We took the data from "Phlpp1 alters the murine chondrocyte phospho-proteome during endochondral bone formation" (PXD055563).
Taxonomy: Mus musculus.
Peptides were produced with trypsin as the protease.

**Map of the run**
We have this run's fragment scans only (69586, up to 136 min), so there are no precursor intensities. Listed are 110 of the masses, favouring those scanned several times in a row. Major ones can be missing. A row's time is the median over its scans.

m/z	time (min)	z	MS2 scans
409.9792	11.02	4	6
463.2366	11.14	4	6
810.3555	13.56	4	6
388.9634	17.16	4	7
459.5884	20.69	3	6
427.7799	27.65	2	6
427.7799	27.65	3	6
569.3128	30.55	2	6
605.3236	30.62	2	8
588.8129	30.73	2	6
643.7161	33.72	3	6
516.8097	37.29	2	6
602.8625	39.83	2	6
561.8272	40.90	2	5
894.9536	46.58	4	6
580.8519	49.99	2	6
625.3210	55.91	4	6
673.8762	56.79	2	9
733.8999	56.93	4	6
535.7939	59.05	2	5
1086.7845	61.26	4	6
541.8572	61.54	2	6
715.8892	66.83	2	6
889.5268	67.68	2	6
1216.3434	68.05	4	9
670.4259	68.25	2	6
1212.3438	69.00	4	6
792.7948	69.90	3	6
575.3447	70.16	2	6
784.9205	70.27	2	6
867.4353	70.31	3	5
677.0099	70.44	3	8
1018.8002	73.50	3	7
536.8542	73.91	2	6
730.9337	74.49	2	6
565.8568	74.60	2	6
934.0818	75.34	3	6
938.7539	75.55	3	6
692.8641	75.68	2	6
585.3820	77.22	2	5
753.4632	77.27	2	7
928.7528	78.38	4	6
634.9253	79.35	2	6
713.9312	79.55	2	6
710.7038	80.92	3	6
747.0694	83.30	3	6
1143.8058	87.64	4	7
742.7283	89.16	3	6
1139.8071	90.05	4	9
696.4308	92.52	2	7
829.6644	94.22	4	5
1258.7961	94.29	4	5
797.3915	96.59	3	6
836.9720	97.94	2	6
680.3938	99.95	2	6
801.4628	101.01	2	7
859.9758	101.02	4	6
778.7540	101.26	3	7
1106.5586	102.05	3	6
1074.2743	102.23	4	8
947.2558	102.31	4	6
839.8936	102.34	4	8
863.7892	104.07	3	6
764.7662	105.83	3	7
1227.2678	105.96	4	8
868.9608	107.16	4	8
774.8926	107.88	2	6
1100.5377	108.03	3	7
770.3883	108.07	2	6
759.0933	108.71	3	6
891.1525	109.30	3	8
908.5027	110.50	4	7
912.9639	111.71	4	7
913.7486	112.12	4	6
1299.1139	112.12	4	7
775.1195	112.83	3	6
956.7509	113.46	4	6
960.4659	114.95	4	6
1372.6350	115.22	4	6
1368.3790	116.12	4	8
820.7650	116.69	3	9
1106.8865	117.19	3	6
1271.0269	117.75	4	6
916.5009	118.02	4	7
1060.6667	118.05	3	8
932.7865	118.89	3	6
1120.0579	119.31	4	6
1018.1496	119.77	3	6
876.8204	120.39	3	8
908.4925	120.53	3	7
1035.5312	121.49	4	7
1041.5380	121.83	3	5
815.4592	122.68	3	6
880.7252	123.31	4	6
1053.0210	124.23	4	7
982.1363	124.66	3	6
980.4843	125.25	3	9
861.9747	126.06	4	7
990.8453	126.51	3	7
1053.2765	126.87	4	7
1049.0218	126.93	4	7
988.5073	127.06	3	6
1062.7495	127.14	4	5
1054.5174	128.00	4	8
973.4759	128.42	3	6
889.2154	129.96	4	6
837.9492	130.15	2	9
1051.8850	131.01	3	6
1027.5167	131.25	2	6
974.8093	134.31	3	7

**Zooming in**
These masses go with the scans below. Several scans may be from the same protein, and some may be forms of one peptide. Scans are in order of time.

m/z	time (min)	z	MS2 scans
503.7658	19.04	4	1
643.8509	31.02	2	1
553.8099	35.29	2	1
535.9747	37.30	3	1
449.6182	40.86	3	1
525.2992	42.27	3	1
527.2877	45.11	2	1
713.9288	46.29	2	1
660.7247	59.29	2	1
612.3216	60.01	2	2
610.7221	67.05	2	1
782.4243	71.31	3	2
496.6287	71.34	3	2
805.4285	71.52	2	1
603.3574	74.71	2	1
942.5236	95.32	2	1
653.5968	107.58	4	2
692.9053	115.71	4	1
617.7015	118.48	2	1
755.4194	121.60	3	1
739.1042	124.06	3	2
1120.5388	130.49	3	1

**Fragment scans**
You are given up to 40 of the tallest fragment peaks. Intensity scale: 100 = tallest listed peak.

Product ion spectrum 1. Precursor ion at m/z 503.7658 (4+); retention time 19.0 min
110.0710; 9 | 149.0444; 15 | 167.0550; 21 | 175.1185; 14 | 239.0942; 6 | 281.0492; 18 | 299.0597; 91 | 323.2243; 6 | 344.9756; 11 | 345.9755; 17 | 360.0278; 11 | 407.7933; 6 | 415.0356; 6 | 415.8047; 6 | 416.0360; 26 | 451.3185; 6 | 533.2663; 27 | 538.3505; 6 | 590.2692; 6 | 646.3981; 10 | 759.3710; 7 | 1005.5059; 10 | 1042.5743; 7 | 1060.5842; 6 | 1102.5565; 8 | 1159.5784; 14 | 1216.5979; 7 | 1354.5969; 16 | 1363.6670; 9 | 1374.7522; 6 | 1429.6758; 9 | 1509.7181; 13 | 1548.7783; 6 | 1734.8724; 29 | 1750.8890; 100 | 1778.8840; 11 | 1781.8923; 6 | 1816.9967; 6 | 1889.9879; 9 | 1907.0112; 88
Suggested sequence: (tmtpro)-EATWLWVDGSTLSSR, probability 50% / something unlisted, probability 50%
Peak assignments: 1750.89 is b13; 175.12 is y1

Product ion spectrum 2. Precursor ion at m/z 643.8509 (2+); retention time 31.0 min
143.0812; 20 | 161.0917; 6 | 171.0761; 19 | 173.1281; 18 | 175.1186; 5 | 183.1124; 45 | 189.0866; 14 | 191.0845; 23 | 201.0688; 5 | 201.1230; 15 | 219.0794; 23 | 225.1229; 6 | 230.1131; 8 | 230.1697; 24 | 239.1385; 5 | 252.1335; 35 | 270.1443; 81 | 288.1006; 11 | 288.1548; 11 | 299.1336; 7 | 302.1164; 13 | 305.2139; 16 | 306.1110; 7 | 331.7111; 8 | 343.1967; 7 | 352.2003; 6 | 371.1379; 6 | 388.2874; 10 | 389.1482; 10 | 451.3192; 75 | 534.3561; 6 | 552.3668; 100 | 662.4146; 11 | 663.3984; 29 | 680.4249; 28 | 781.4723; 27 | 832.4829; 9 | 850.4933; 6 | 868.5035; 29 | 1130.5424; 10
Suggested sequence: VTSMSTQTK(tmtpro), probability 99%
Peak assignments: 552.37 is y2; 270.14 is b3-H2O; 451.32 is y1; 183.11 is b2-H2O; 663.40 is y3-NH3; 868.50 is y5; 680.42 is y3; 781.47 is y4; 191.08 is internal SM-CO; 219.08 is internal SM; 171.08 is internal TS-H2O; 173.13 is a2; 305.21 is whole tag; 201.12 is b2; 189.09 is internal TS; 288.10 is internal SMS-H2O; 288.15 is b3; 662.41 is y3-H2O; 230.11 is internal TQ; 306.11 is internal SMS; 534.36 is y2-H2O; 161.09 is internal TS-CO; 850.49 is y5-H2O; 201.07 is internal SM-H2O

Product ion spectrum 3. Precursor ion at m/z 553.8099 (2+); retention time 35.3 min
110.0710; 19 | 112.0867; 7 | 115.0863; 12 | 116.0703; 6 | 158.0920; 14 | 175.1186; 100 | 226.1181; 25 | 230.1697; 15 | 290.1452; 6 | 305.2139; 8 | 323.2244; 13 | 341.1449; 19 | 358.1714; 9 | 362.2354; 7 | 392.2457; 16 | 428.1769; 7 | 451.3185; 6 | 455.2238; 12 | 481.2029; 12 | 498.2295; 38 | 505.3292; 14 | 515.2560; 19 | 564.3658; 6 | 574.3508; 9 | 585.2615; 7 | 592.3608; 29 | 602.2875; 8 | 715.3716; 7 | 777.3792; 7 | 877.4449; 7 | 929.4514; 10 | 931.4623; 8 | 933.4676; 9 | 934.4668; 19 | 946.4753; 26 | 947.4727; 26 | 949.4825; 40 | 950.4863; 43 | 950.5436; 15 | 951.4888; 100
Suggested sequence: (tmtpro)-SLSPQDR, probability 99%
Peak assignments: 175.12 is y1; 498.23 is y4-NH3; 592.36 is b3; 341.14 is internal PQD; 515.26 is y4; 392.25 is b1; 505.33 is b2; 158.09 is y1-NH3; 574.35 is b3-H2O; 602.29 is y5; 305.21 is whole tag; 585.26 is y5-NH3; 715.37 is y6; 428.18 is internal SPQD; 112.09 is immonium R-NH3; 564.37 is a3; 290.15 is y2

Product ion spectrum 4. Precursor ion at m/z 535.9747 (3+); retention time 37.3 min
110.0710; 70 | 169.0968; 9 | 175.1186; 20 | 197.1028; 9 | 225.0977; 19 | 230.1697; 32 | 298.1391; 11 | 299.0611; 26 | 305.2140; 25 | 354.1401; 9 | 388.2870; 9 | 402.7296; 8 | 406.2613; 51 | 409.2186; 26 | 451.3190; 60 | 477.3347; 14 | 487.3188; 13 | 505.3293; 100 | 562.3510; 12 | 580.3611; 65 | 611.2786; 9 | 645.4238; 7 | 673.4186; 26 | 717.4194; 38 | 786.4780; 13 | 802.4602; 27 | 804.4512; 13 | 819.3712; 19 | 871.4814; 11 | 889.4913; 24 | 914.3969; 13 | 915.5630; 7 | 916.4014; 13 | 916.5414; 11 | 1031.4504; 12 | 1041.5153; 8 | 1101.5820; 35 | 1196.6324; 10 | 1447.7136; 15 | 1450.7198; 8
Suggested sequence: (tmtpro)-TVPAESHEK(tmtpro), probability 99%
Peak assignments: 505.33 is b2; 110.07 is immonium H; 580.36 is y2; 451.32 is y1; 406.26 is b1; 717.42 is y3; 1101.58 is y7; 802.46 is b5; 673.42 is b4; 305.21 is whole tag; 889.49 is b6; 225.10 is internal SH; 477.33 is a2; 487.32 is b2-H2O; 804.45 is y4; 562.35 is y2-H2O; 298.14 is internal PAE; 871.48 is b6-H2O; 169.10 is internal PA; 354.14 is internal ESH; 197.10 is internal SH-CO; 402.73 is y4²⁺; 645.42 is a4
Probable second peptide in the scan: (tmtpro)-RLPDAHSDYAR [z=3] - 175.12 is y1; 409.22 is y3; 611.28 is y5; 786.48 is b4; 819.37 is y7; 1031.45 is y9; 1196.63 is b8

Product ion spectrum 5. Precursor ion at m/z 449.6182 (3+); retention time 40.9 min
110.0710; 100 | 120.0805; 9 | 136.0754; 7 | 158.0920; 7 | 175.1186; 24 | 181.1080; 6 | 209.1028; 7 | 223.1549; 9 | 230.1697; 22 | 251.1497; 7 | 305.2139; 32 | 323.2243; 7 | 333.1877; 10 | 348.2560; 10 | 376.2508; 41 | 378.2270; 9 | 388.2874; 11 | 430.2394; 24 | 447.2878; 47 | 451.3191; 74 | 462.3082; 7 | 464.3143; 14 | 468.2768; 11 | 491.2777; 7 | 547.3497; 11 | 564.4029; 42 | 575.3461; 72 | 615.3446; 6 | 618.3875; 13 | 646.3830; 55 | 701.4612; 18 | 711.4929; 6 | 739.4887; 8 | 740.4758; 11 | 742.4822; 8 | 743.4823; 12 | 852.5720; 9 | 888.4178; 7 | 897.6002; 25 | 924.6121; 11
Suggested sequence: (tmtpro)-GLGNHLK(tmtpro), probability 40% / something unlisted, probability 60%
Peak assignments: 110.07 is immonium H; 451.32 is y1; 646.38 is b4; 564.40 is y2; 305.21 is whole tag; 701.46 is y3; 618.39 is a4

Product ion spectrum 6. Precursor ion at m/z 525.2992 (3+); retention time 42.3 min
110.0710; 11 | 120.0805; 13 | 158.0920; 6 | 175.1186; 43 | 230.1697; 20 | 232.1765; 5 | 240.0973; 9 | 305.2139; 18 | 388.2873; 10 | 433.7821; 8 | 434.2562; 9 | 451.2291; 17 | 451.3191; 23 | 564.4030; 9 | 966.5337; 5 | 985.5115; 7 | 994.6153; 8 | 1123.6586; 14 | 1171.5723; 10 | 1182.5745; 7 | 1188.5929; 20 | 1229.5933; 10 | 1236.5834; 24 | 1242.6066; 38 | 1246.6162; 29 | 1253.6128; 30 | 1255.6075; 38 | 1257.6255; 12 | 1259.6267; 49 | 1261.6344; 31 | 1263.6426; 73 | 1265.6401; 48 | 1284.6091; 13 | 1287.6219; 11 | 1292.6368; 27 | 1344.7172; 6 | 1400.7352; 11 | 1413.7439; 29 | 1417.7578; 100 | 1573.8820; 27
Suggested sequence: (tmtpro)-EK(tmtpro)QEFER, probability 90%
Peak assignments: 175.12 is y1; 1573.88 is p; 305.21 is whole tag; 451.23 is y3; 1123.66 is b4; 120.08 is immonium F; 434.26 is b1; 433.78 is b2²⁺; 994.62 is b3; 158.09 is y1-NH3

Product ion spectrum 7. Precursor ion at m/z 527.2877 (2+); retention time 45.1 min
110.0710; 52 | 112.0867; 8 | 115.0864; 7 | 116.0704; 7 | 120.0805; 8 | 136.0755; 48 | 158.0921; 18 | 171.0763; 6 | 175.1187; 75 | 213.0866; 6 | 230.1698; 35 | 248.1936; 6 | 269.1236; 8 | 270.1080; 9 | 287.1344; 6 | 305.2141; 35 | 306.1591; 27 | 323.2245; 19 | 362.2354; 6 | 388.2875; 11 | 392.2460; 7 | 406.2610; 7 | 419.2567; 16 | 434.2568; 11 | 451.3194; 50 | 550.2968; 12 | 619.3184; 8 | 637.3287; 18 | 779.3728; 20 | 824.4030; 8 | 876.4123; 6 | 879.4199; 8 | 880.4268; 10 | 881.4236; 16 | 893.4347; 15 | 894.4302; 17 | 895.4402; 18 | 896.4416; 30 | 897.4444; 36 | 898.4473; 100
Suggested sequence: (tmtpro)-GGMSLER, probability 99%
Peak assignments: 175.12 is y1; 305.21 is whole tag; 158.09 is y1-NH3; 637.33 is b4; 419.26 is b2; 550.30 is b3; 112.09 is immonium R-NH3; 619.32 is b4-H2O; 362.24 is b1; 287.13 is y2-NH3

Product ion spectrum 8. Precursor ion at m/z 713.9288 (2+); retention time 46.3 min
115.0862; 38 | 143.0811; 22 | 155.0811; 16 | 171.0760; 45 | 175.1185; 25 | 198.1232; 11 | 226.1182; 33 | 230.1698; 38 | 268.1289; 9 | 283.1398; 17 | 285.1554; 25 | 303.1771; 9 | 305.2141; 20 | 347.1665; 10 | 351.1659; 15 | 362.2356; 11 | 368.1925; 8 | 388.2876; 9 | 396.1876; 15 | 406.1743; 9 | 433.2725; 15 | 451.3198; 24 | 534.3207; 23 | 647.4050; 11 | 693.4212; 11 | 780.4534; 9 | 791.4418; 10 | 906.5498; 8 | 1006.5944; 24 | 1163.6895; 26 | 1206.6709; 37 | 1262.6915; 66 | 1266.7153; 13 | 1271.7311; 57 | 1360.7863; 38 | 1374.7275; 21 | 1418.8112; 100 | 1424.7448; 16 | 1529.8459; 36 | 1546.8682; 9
Suggested sequence: (tmtpro)-GATLSGGQK(tmtpro), probability 90%
Peak assignments: 451.32 is y1; 534.32 is b3; 305.21 is whole tag; 433.27 is b2; 647.41 is b4; 693.42 is y4; 362.24 is b1; 780.45 is y5

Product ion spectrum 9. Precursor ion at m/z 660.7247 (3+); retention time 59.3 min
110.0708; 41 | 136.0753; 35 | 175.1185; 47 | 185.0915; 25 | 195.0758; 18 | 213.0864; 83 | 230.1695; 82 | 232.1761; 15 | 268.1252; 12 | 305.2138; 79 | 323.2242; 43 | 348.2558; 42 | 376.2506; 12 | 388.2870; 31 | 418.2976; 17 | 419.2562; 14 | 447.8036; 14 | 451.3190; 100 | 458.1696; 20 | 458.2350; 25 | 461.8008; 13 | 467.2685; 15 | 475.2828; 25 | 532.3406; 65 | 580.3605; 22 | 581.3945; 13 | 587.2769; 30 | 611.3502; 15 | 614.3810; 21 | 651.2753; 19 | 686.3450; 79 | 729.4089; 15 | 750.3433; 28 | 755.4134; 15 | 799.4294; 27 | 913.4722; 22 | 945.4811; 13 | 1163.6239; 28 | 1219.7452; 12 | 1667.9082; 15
Suggested sequence: (tmtpro)-K(tmtpro)NAITDDYK(tmtpro), probability 98%
Peak assignments: 451.32 is y1; 305.21 is whole tag; 136.08 is immonium Y; 614.38 is y2; 729.41 is y3; 945.48 is y5; 461.80 is b3²⁺

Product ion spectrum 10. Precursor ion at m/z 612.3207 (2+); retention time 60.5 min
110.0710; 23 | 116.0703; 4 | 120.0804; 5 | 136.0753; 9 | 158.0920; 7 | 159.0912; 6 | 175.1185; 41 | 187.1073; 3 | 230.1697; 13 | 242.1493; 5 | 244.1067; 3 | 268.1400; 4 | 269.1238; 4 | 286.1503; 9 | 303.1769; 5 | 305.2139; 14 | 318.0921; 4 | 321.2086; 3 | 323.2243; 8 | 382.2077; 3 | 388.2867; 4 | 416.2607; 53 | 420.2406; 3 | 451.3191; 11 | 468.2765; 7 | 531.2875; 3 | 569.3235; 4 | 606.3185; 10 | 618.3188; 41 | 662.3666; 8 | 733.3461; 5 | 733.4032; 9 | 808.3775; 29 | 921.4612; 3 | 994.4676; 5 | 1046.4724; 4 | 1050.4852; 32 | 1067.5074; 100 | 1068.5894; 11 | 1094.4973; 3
Suggested sequence: (tmtpro)-WDSDLQR, probability 99%
Peak assignments: 416.26 is y3; 175.12 is y1; 618.32 is y5; 808.38 is b4; 305.21 is whole tag; 606.32 is b2; 286.15 is y2-NH3; 158.09 is y1-NH3; 159.09 is immonium W; 733.35 is y6; 303.18 is y2; 242.15 is internal LQ; 318.09 is internal DSD; 921.46 is b5; 531.29 is y4

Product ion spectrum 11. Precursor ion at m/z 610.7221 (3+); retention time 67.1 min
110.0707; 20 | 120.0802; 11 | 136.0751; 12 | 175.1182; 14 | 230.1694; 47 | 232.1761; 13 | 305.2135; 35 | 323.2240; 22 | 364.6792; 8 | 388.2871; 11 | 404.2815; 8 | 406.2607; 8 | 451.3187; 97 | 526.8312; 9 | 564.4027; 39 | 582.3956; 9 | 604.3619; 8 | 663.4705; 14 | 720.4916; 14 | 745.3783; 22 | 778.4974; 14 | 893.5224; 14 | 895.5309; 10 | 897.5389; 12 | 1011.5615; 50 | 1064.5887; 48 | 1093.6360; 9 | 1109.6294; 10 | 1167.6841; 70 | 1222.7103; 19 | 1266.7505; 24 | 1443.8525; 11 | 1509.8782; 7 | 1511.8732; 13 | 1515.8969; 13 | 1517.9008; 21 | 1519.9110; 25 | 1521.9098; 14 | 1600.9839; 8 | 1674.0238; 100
Suggested sequence: (tmtpro)-K(tmtpro)TVDDVIK(tmtpro), probability 99%
Peak assignments: 451.32 is y1; 1167.68 is b5; 564.40 is y2; 305.21 is whole tag; 1266.75 is b6; 778.50 is y4; 893.52 is y5; 663.47 is y3; 1093.64 is y7; 526.83 is b4²⁺

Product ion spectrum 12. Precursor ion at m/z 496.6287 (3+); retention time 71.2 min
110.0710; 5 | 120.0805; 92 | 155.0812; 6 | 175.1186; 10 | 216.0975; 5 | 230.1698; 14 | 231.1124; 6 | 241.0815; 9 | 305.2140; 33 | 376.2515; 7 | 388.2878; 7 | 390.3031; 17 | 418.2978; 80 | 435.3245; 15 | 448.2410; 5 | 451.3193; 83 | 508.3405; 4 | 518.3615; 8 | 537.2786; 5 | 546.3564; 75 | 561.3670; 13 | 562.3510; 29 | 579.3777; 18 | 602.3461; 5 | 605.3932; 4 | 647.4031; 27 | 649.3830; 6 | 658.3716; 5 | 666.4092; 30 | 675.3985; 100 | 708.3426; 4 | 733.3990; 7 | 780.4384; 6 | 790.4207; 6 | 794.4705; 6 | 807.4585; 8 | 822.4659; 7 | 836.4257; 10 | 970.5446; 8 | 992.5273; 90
Suggested sequence: (tmtpro)-LQEFSQK(tmtpro), probability 99%
Peak assignments: 675.40 is b3; 120.08 is immonium F; 451.32 is y1; 418.30 is b1; 546.36 is b2; 305.21 is whole tag; 666.41 is y3; 562.35 is y2-NH3; 647.40 is a3; 579.38 is y2; 390.30 is a1; 561.37 is y2-H2O; 518.36 is a2; 822.47 is b4; 794.47 is a4; 649.38 is y3-NH3; 658.37 is b3-NH3; 216.10 is internal SQ

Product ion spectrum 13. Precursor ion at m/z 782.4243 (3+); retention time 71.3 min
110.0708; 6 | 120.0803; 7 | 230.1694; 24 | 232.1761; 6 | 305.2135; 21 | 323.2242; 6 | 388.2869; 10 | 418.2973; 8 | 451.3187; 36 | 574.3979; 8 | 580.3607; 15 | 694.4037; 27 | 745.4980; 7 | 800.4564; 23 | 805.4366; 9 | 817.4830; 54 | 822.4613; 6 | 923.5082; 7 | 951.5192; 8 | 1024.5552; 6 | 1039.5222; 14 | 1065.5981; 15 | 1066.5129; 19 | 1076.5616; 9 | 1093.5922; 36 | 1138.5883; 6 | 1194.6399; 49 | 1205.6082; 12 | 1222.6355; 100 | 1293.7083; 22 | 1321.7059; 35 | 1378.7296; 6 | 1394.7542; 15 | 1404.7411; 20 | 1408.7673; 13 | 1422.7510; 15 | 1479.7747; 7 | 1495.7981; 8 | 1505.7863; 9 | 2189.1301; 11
Suggested sequence: (tmtpro)-LRQDFEEVTTQNEK(tmtpro), probability 99%
Peak assignments: 1222.64 is b7; 817.48 is b4; 1194.64 is a7; 1093.59 is b6; 451.32 is y1; 1321.71 is b8; 694.40 is y3; 800.46 is b4-NH3; 1293.71 is a8; 305.21 is whole tag; 1404.74 is b9-H2O; 580.36 is y2; 1422.75 is b9; 1394.75 is a9; 1065.60 is a6; 1205.61 is b7-NH3; 1076.56 is b6-NH3; 805.44 is y4-NH3; 1505.79 is b10-H2O; 418.30 is b1; 574.40 is b2; 120.08 is immonium F; 923.51 is y5; 1024.56 is y6; 822.46 is y4

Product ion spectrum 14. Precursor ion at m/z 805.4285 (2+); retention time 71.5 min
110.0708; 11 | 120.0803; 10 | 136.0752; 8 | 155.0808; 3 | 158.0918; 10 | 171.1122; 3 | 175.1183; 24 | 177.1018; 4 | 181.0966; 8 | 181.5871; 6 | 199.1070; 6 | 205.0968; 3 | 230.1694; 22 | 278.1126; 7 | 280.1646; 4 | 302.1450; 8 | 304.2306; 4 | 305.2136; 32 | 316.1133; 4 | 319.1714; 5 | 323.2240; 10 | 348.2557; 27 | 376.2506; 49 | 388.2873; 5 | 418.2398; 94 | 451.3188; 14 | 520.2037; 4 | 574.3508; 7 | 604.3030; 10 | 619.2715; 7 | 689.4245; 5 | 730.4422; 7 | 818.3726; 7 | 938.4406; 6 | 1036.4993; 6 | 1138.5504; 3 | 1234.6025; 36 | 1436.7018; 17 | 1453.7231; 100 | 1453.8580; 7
Suggested sequence: (tmtpro)-APTVGFEADVGSR, probability 99%
Peak assignments: 418.24 is y4; 376.25 is b1; 1234.60 is y12; 305.21 is whole tag; 348.26 is a1; 175.12 is y1; 604.30 is y6; 158.09 is y1-NH3; 120.08 is immonium F; 181.10 is internal PT-H2O; 302.15 is y3-NH3; 730.44 is b5; 574.35 is b3; 1036.50 is y10; 199.11 is internal PT; 319.17 is y3; 177.10 is internal GF-CO; 316.11 is internal EAD; 205.10 is internal GF; 171.11 is internal PT-CO

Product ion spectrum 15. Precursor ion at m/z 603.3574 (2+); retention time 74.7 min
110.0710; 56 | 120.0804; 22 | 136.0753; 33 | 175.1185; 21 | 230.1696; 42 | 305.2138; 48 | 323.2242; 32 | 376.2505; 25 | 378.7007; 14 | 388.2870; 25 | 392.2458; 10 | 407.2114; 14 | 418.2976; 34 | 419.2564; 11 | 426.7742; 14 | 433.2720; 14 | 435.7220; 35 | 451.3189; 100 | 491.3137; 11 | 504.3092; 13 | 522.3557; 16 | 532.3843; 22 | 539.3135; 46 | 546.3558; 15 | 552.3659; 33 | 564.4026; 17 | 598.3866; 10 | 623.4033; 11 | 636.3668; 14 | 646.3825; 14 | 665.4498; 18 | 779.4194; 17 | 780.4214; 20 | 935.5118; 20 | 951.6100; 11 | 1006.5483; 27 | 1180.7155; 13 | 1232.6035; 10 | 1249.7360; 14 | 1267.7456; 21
Suggested sequence: no peptide assigned

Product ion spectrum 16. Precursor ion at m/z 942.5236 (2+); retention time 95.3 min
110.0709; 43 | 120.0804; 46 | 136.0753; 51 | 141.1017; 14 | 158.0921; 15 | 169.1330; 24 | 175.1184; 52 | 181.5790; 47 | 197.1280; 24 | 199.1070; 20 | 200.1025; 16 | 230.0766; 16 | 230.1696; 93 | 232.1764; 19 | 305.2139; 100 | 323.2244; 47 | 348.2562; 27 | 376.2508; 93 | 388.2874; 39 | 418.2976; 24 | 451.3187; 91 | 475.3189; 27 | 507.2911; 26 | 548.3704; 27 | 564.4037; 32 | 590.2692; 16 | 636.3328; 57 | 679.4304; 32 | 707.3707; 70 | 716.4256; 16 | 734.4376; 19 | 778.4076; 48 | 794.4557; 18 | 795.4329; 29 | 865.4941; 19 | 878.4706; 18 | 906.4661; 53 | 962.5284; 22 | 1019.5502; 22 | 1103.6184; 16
Suggested sequence: (tmtpro)-AMEAAQLADDLK(tmtpro), probability 99%
Peak assignments: 305.21 is whole tag; 376.25 is b1; 451.32 is y1; 707.37 is b4; 636.33 is b3; 906.47 is b6; 778.41 is b5; 564.40 is y2; 679.43 is y3; 348.26 is a1; 507.29 is b2; 1019.55 is b7; 865.49 is y5; 794.46 is y4; 878.47 is a6; 200.10 is internal AQ

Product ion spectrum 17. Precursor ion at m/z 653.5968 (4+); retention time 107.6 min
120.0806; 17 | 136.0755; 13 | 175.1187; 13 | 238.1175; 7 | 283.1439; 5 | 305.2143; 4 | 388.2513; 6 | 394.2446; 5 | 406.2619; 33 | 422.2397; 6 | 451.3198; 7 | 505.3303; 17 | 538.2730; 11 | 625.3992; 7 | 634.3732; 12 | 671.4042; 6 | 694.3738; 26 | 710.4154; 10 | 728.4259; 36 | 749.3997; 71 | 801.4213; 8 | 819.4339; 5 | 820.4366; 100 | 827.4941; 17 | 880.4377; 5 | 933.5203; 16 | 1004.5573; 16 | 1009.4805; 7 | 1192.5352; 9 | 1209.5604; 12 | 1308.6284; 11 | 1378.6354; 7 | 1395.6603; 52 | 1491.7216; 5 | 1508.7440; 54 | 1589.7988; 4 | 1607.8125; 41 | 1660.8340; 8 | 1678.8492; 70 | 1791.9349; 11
Suggested sequence: (tmtpro)-TVEDAIAVLSVAEEADRHPER, probability 99%
Peak assignments: 820.44 is b5; 749.40 is b4; 1678.85 is y15; 1508.74 is y13; 1395.66 is y12; 1607.81 is y14; 406.26 is b1; 694.37 is y5; 505.33 is b2; 1004.56 is b7; 933.52 is b6; 175.12 is y1; 1209.56 is y10; 634.37 is b3; 1308.63 is y11; 1791.93 is y16; 538.27 is y4; 1192.54 is y10-NH3; 1660.83 is y15-H2O; 1378.64 is y12-NH3; 1009.48 is y8; 880.44 is y7; 1491.72 is y13-NH3; 1589.80 is y14-H2O; 305.21 is whole tag

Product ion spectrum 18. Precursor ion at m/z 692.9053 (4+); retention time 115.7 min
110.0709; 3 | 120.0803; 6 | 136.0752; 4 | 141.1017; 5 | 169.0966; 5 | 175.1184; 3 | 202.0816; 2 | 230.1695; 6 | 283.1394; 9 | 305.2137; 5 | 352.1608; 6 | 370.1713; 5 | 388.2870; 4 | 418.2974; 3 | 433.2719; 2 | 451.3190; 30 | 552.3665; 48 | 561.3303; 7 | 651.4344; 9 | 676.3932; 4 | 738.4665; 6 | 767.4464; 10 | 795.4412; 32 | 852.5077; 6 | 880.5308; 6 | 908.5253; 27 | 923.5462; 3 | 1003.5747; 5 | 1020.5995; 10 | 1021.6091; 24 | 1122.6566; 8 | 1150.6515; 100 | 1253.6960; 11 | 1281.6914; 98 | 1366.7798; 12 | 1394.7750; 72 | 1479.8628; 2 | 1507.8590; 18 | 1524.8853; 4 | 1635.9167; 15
Suggested sequence: (tmtpro)-QQPHLLEMLIQLPANSVTK(tmtpro), probability 99%
Peak assignments: 1150.65 is b7; 1281.69 is b8; 1394.78 is b9; 552.37 is y2; 795.44 is b4; 451.32 is y1; 908.53 is b5; 1021.61 is b6; 1507.86 is b10; 1635.92 is b11; 1366.78 is a9; 1253.70 is a8; 767.45 is a4; 1020.60 is y7; 651.43 is y3; 283.14 is internal PAN; 1122.66 is a7; 561.33 is b2; 852.51 is y5; 738.47 is y4; 880.53 is a5; 305.21 is whole tag; 169.10 is internal PA; 1003.57 is y7-NH3; 141.10 is internal PA-CO; 370.17 is internal PANS; 923.55 is y6; 110.07 is immonium H; 1479.86 is a10; 433.27 is b1; 202.08 is internal NS

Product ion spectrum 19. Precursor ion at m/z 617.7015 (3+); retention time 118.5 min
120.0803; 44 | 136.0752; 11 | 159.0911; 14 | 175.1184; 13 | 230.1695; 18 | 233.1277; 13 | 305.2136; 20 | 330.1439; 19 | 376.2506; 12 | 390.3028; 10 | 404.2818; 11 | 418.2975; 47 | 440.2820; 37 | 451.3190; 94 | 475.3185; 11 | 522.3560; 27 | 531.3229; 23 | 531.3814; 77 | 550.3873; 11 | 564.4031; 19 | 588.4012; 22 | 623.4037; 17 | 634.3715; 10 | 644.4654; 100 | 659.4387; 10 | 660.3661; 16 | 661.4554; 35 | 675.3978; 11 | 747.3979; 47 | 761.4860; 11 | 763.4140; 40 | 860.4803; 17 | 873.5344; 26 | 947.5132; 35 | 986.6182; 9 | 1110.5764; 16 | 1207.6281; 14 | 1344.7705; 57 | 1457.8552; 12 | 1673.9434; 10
Suggested sequence: (tmtpro)-LILPYSLSEAITAR, probability 99%
Peak assignments: 644.47 is b3; 531.38 is b2; 418.30 is b1; 747.40 is y7; 947.51 is y9; 531.32 is y5; 305.21 is whole tag; 860.48 is y8; 1110.58 is y10; 660.37 is y6; 1207.63 is y11; 175.12 is y1; 136.08 is immonium Y; 390.30 is a1

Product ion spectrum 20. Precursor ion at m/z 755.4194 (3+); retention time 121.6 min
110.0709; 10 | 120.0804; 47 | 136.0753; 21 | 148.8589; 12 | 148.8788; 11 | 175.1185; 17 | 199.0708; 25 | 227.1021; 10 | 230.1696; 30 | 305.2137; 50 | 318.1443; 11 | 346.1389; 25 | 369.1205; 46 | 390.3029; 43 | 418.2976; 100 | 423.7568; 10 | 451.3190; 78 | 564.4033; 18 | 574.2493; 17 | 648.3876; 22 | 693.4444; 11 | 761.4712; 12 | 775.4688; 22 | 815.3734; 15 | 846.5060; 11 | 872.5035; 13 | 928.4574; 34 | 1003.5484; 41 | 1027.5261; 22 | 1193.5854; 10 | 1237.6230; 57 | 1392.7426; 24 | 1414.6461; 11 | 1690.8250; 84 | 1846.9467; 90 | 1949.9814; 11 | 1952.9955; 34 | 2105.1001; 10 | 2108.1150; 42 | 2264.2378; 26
Suggested sequence: not identified

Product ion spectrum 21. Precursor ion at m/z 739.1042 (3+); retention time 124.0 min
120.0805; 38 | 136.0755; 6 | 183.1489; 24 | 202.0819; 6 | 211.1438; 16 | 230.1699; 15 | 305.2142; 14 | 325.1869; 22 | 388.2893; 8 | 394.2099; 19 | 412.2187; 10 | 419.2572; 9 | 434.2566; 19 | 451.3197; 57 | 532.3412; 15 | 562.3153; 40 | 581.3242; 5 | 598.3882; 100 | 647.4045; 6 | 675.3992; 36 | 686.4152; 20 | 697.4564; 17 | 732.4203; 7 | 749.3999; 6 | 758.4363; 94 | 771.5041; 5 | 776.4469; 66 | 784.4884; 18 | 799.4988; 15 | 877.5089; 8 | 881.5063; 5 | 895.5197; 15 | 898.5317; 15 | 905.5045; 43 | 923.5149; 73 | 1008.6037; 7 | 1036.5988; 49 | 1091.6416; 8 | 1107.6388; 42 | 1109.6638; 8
Suggested sequence: (tmtpro)-EQLTFLAPLNSVFK(tmtpro), probability 99%
Peak assignments: 598.39 is y2; 758.44 is b4-H2O; 923.51 is b5; 776.45 is b4; 451.32 is y1; 1036.60 is b6; 905.50 is b5-H2O; 1107.64 is b7; 562.32 is b2; 120.08 is immonium F; 675.40 is b3; 183.15 is internal PL-CO; 325.19 is internal PLN; 434.26 is b1; 784.49 is y4; 697.46 is y3; 211.14 is internal PL; 895.52 is a5; 898.53 is y5; 305.21 is whole tag; 412.22 is internal PLNS; 1091.64 is y7-NH3; 1008.60 is a6; 647.40 is a3; 202.08 is internal NS; 881.51 is y5-NH3

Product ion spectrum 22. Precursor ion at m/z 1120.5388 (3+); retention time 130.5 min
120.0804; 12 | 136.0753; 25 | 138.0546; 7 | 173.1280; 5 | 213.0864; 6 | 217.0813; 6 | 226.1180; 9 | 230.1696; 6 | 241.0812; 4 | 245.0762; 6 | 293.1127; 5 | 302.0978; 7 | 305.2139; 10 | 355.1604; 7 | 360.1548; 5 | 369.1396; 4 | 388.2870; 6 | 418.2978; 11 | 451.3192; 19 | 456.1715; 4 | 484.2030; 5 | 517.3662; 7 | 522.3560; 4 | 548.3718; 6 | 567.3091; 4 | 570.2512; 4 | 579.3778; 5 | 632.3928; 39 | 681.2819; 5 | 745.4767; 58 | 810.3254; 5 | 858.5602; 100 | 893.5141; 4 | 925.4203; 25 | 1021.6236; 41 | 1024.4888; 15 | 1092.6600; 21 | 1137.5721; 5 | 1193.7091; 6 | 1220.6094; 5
Suggested sequence: (tmtpro)-IVDILYATDEGFVIPDEGGPQEEQEEY, probability 90%
Peak assignments: 858.56 is b5; 745.48 is b4; 1021.62 is b6; 632.39 is b3; 136.08 is immonium Y; 1092.66 is b7; 120.08 is immonium F; 418.30 is b1; 305.21 is whole tag; 226.12 is internal PQ; 355.16 is internal PQE; 302.10 is internal DEG; 517.37 is b2; 217.08 is internal TD; 1193.71 is b8; 213.09 is internal PD; 245.08 is internal DE; 293.11 is y2-H2O; 484.20 is internal PQEE; 456.17 is internal PDEGG

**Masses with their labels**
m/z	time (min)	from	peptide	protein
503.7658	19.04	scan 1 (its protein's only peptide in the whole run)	(tmtpro)-EATWLWVDGSTLSSR (uncertain)	Cd209b, if the peptide is right (rests on one peptide)
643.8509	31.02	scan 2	VTSMSTQTK(tmtpro)	Chmp2b
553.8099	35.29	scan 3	(tmtpro)-SLSPQDR	Ubtf
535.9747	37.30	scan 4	(tmtpro)-TVPAESHEK(tmtpro)	Myo9b
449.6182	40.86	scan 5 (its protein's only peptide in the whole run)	(tmtpro)-GLGNHLK(tmtpro) (only a guess)	Uncharacterized protein (Q3V379), if the peptide is right (rests on one peptide)
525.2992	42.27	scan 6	(tmtpro)-EK(tmtpro)QEFER	Ubtf
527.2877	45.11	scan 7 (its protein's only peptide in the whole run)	(tmtpro)-GGMSLER	Pitx1 (rests on one peptide)
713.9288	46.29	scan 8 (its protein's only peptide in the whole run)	(tmtpro)-GATLSGGQK(tmtpro)	Abcc4 (rests on one peptide)
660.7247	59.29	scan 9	(tmtpro)-K(tmtpro)NAITDDYK(tmtpro)	Mapkapk2
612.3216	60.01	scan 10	(tmtpro)-WDSDLQR	Pigt
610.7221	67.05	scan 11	(tmtpro)-K(tmtpro)TVDDVIK(tmtpro)	Chmp2b
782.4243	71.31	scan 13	(tmtpro)-LRQDFEEVTTQNEK(tmtpro)	Rnf20
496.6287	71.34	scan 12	(tmtpro)-LQEFSQK(tmtpro)	Zpr1
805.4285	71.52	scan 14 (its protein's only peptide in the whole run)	(tmtpro)-APTVGFEADVGSR	St3gal1 (rests on one peptide)
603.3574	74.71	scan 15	unknown	-
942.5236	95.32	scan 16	(tmtpro)-AMEAAQLADDLK(tmtpro)	Rnf20
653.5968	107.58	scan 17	(tmtpro)-TVEDAIAVLSVAEEADRHPER	Ccdc124
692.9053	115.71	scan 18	(tmtpro)-QQPHLLEMLIQLPANSVTK(tmtpro)	Pigt
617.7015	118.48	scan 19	(tmtpro)-LILPYSLSEAITAR	Myo9b
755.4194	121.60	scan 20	unknown	-
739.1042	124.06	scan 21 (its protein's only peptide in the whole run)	(tmtpro)-EQLTFLAPLNSVFK(tmtpro)	Tgfbi (rests on one peptide)
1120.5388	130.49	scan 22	(tmtpro)-IVDILYATDEGFVIPDEGGPQEEQEEY	Mapre1

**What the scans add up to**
- Scans 2 and 11: 2 peptides of Charged multivesicular body protein 2b (Chmp2b, Q8BJF9). These scans cover residues 8-15 and 82-90 of its 213 residues.
- Scans 3 and 6: 2 peptides of Nucleolar transcription factor 1 (Ubtf, P25976). These scans cover residues 168-174 and 636-642 of its 765 residues.
- Scans 4 and 19: 2 peptides of Unconventional myosin-IXb (Myo9b, Q9QY06). These scans cover residues 465-478 and 1123-1131 of its 2114 residues.
- Scans 10 and 18: 2 peptides of GPI-anchor transamidase component PIGT (Pigt, Q8BXQ2). These scans cover residues 58-64 and 427-445 of its 582 residues.
- Scans 13 and 16: 2 peptides of E3 ubiquitin-protein ligase BRE1A (Rnf20, Q5DTM8). These scans cover residues 349-362 and 835-846 of its 973 residues.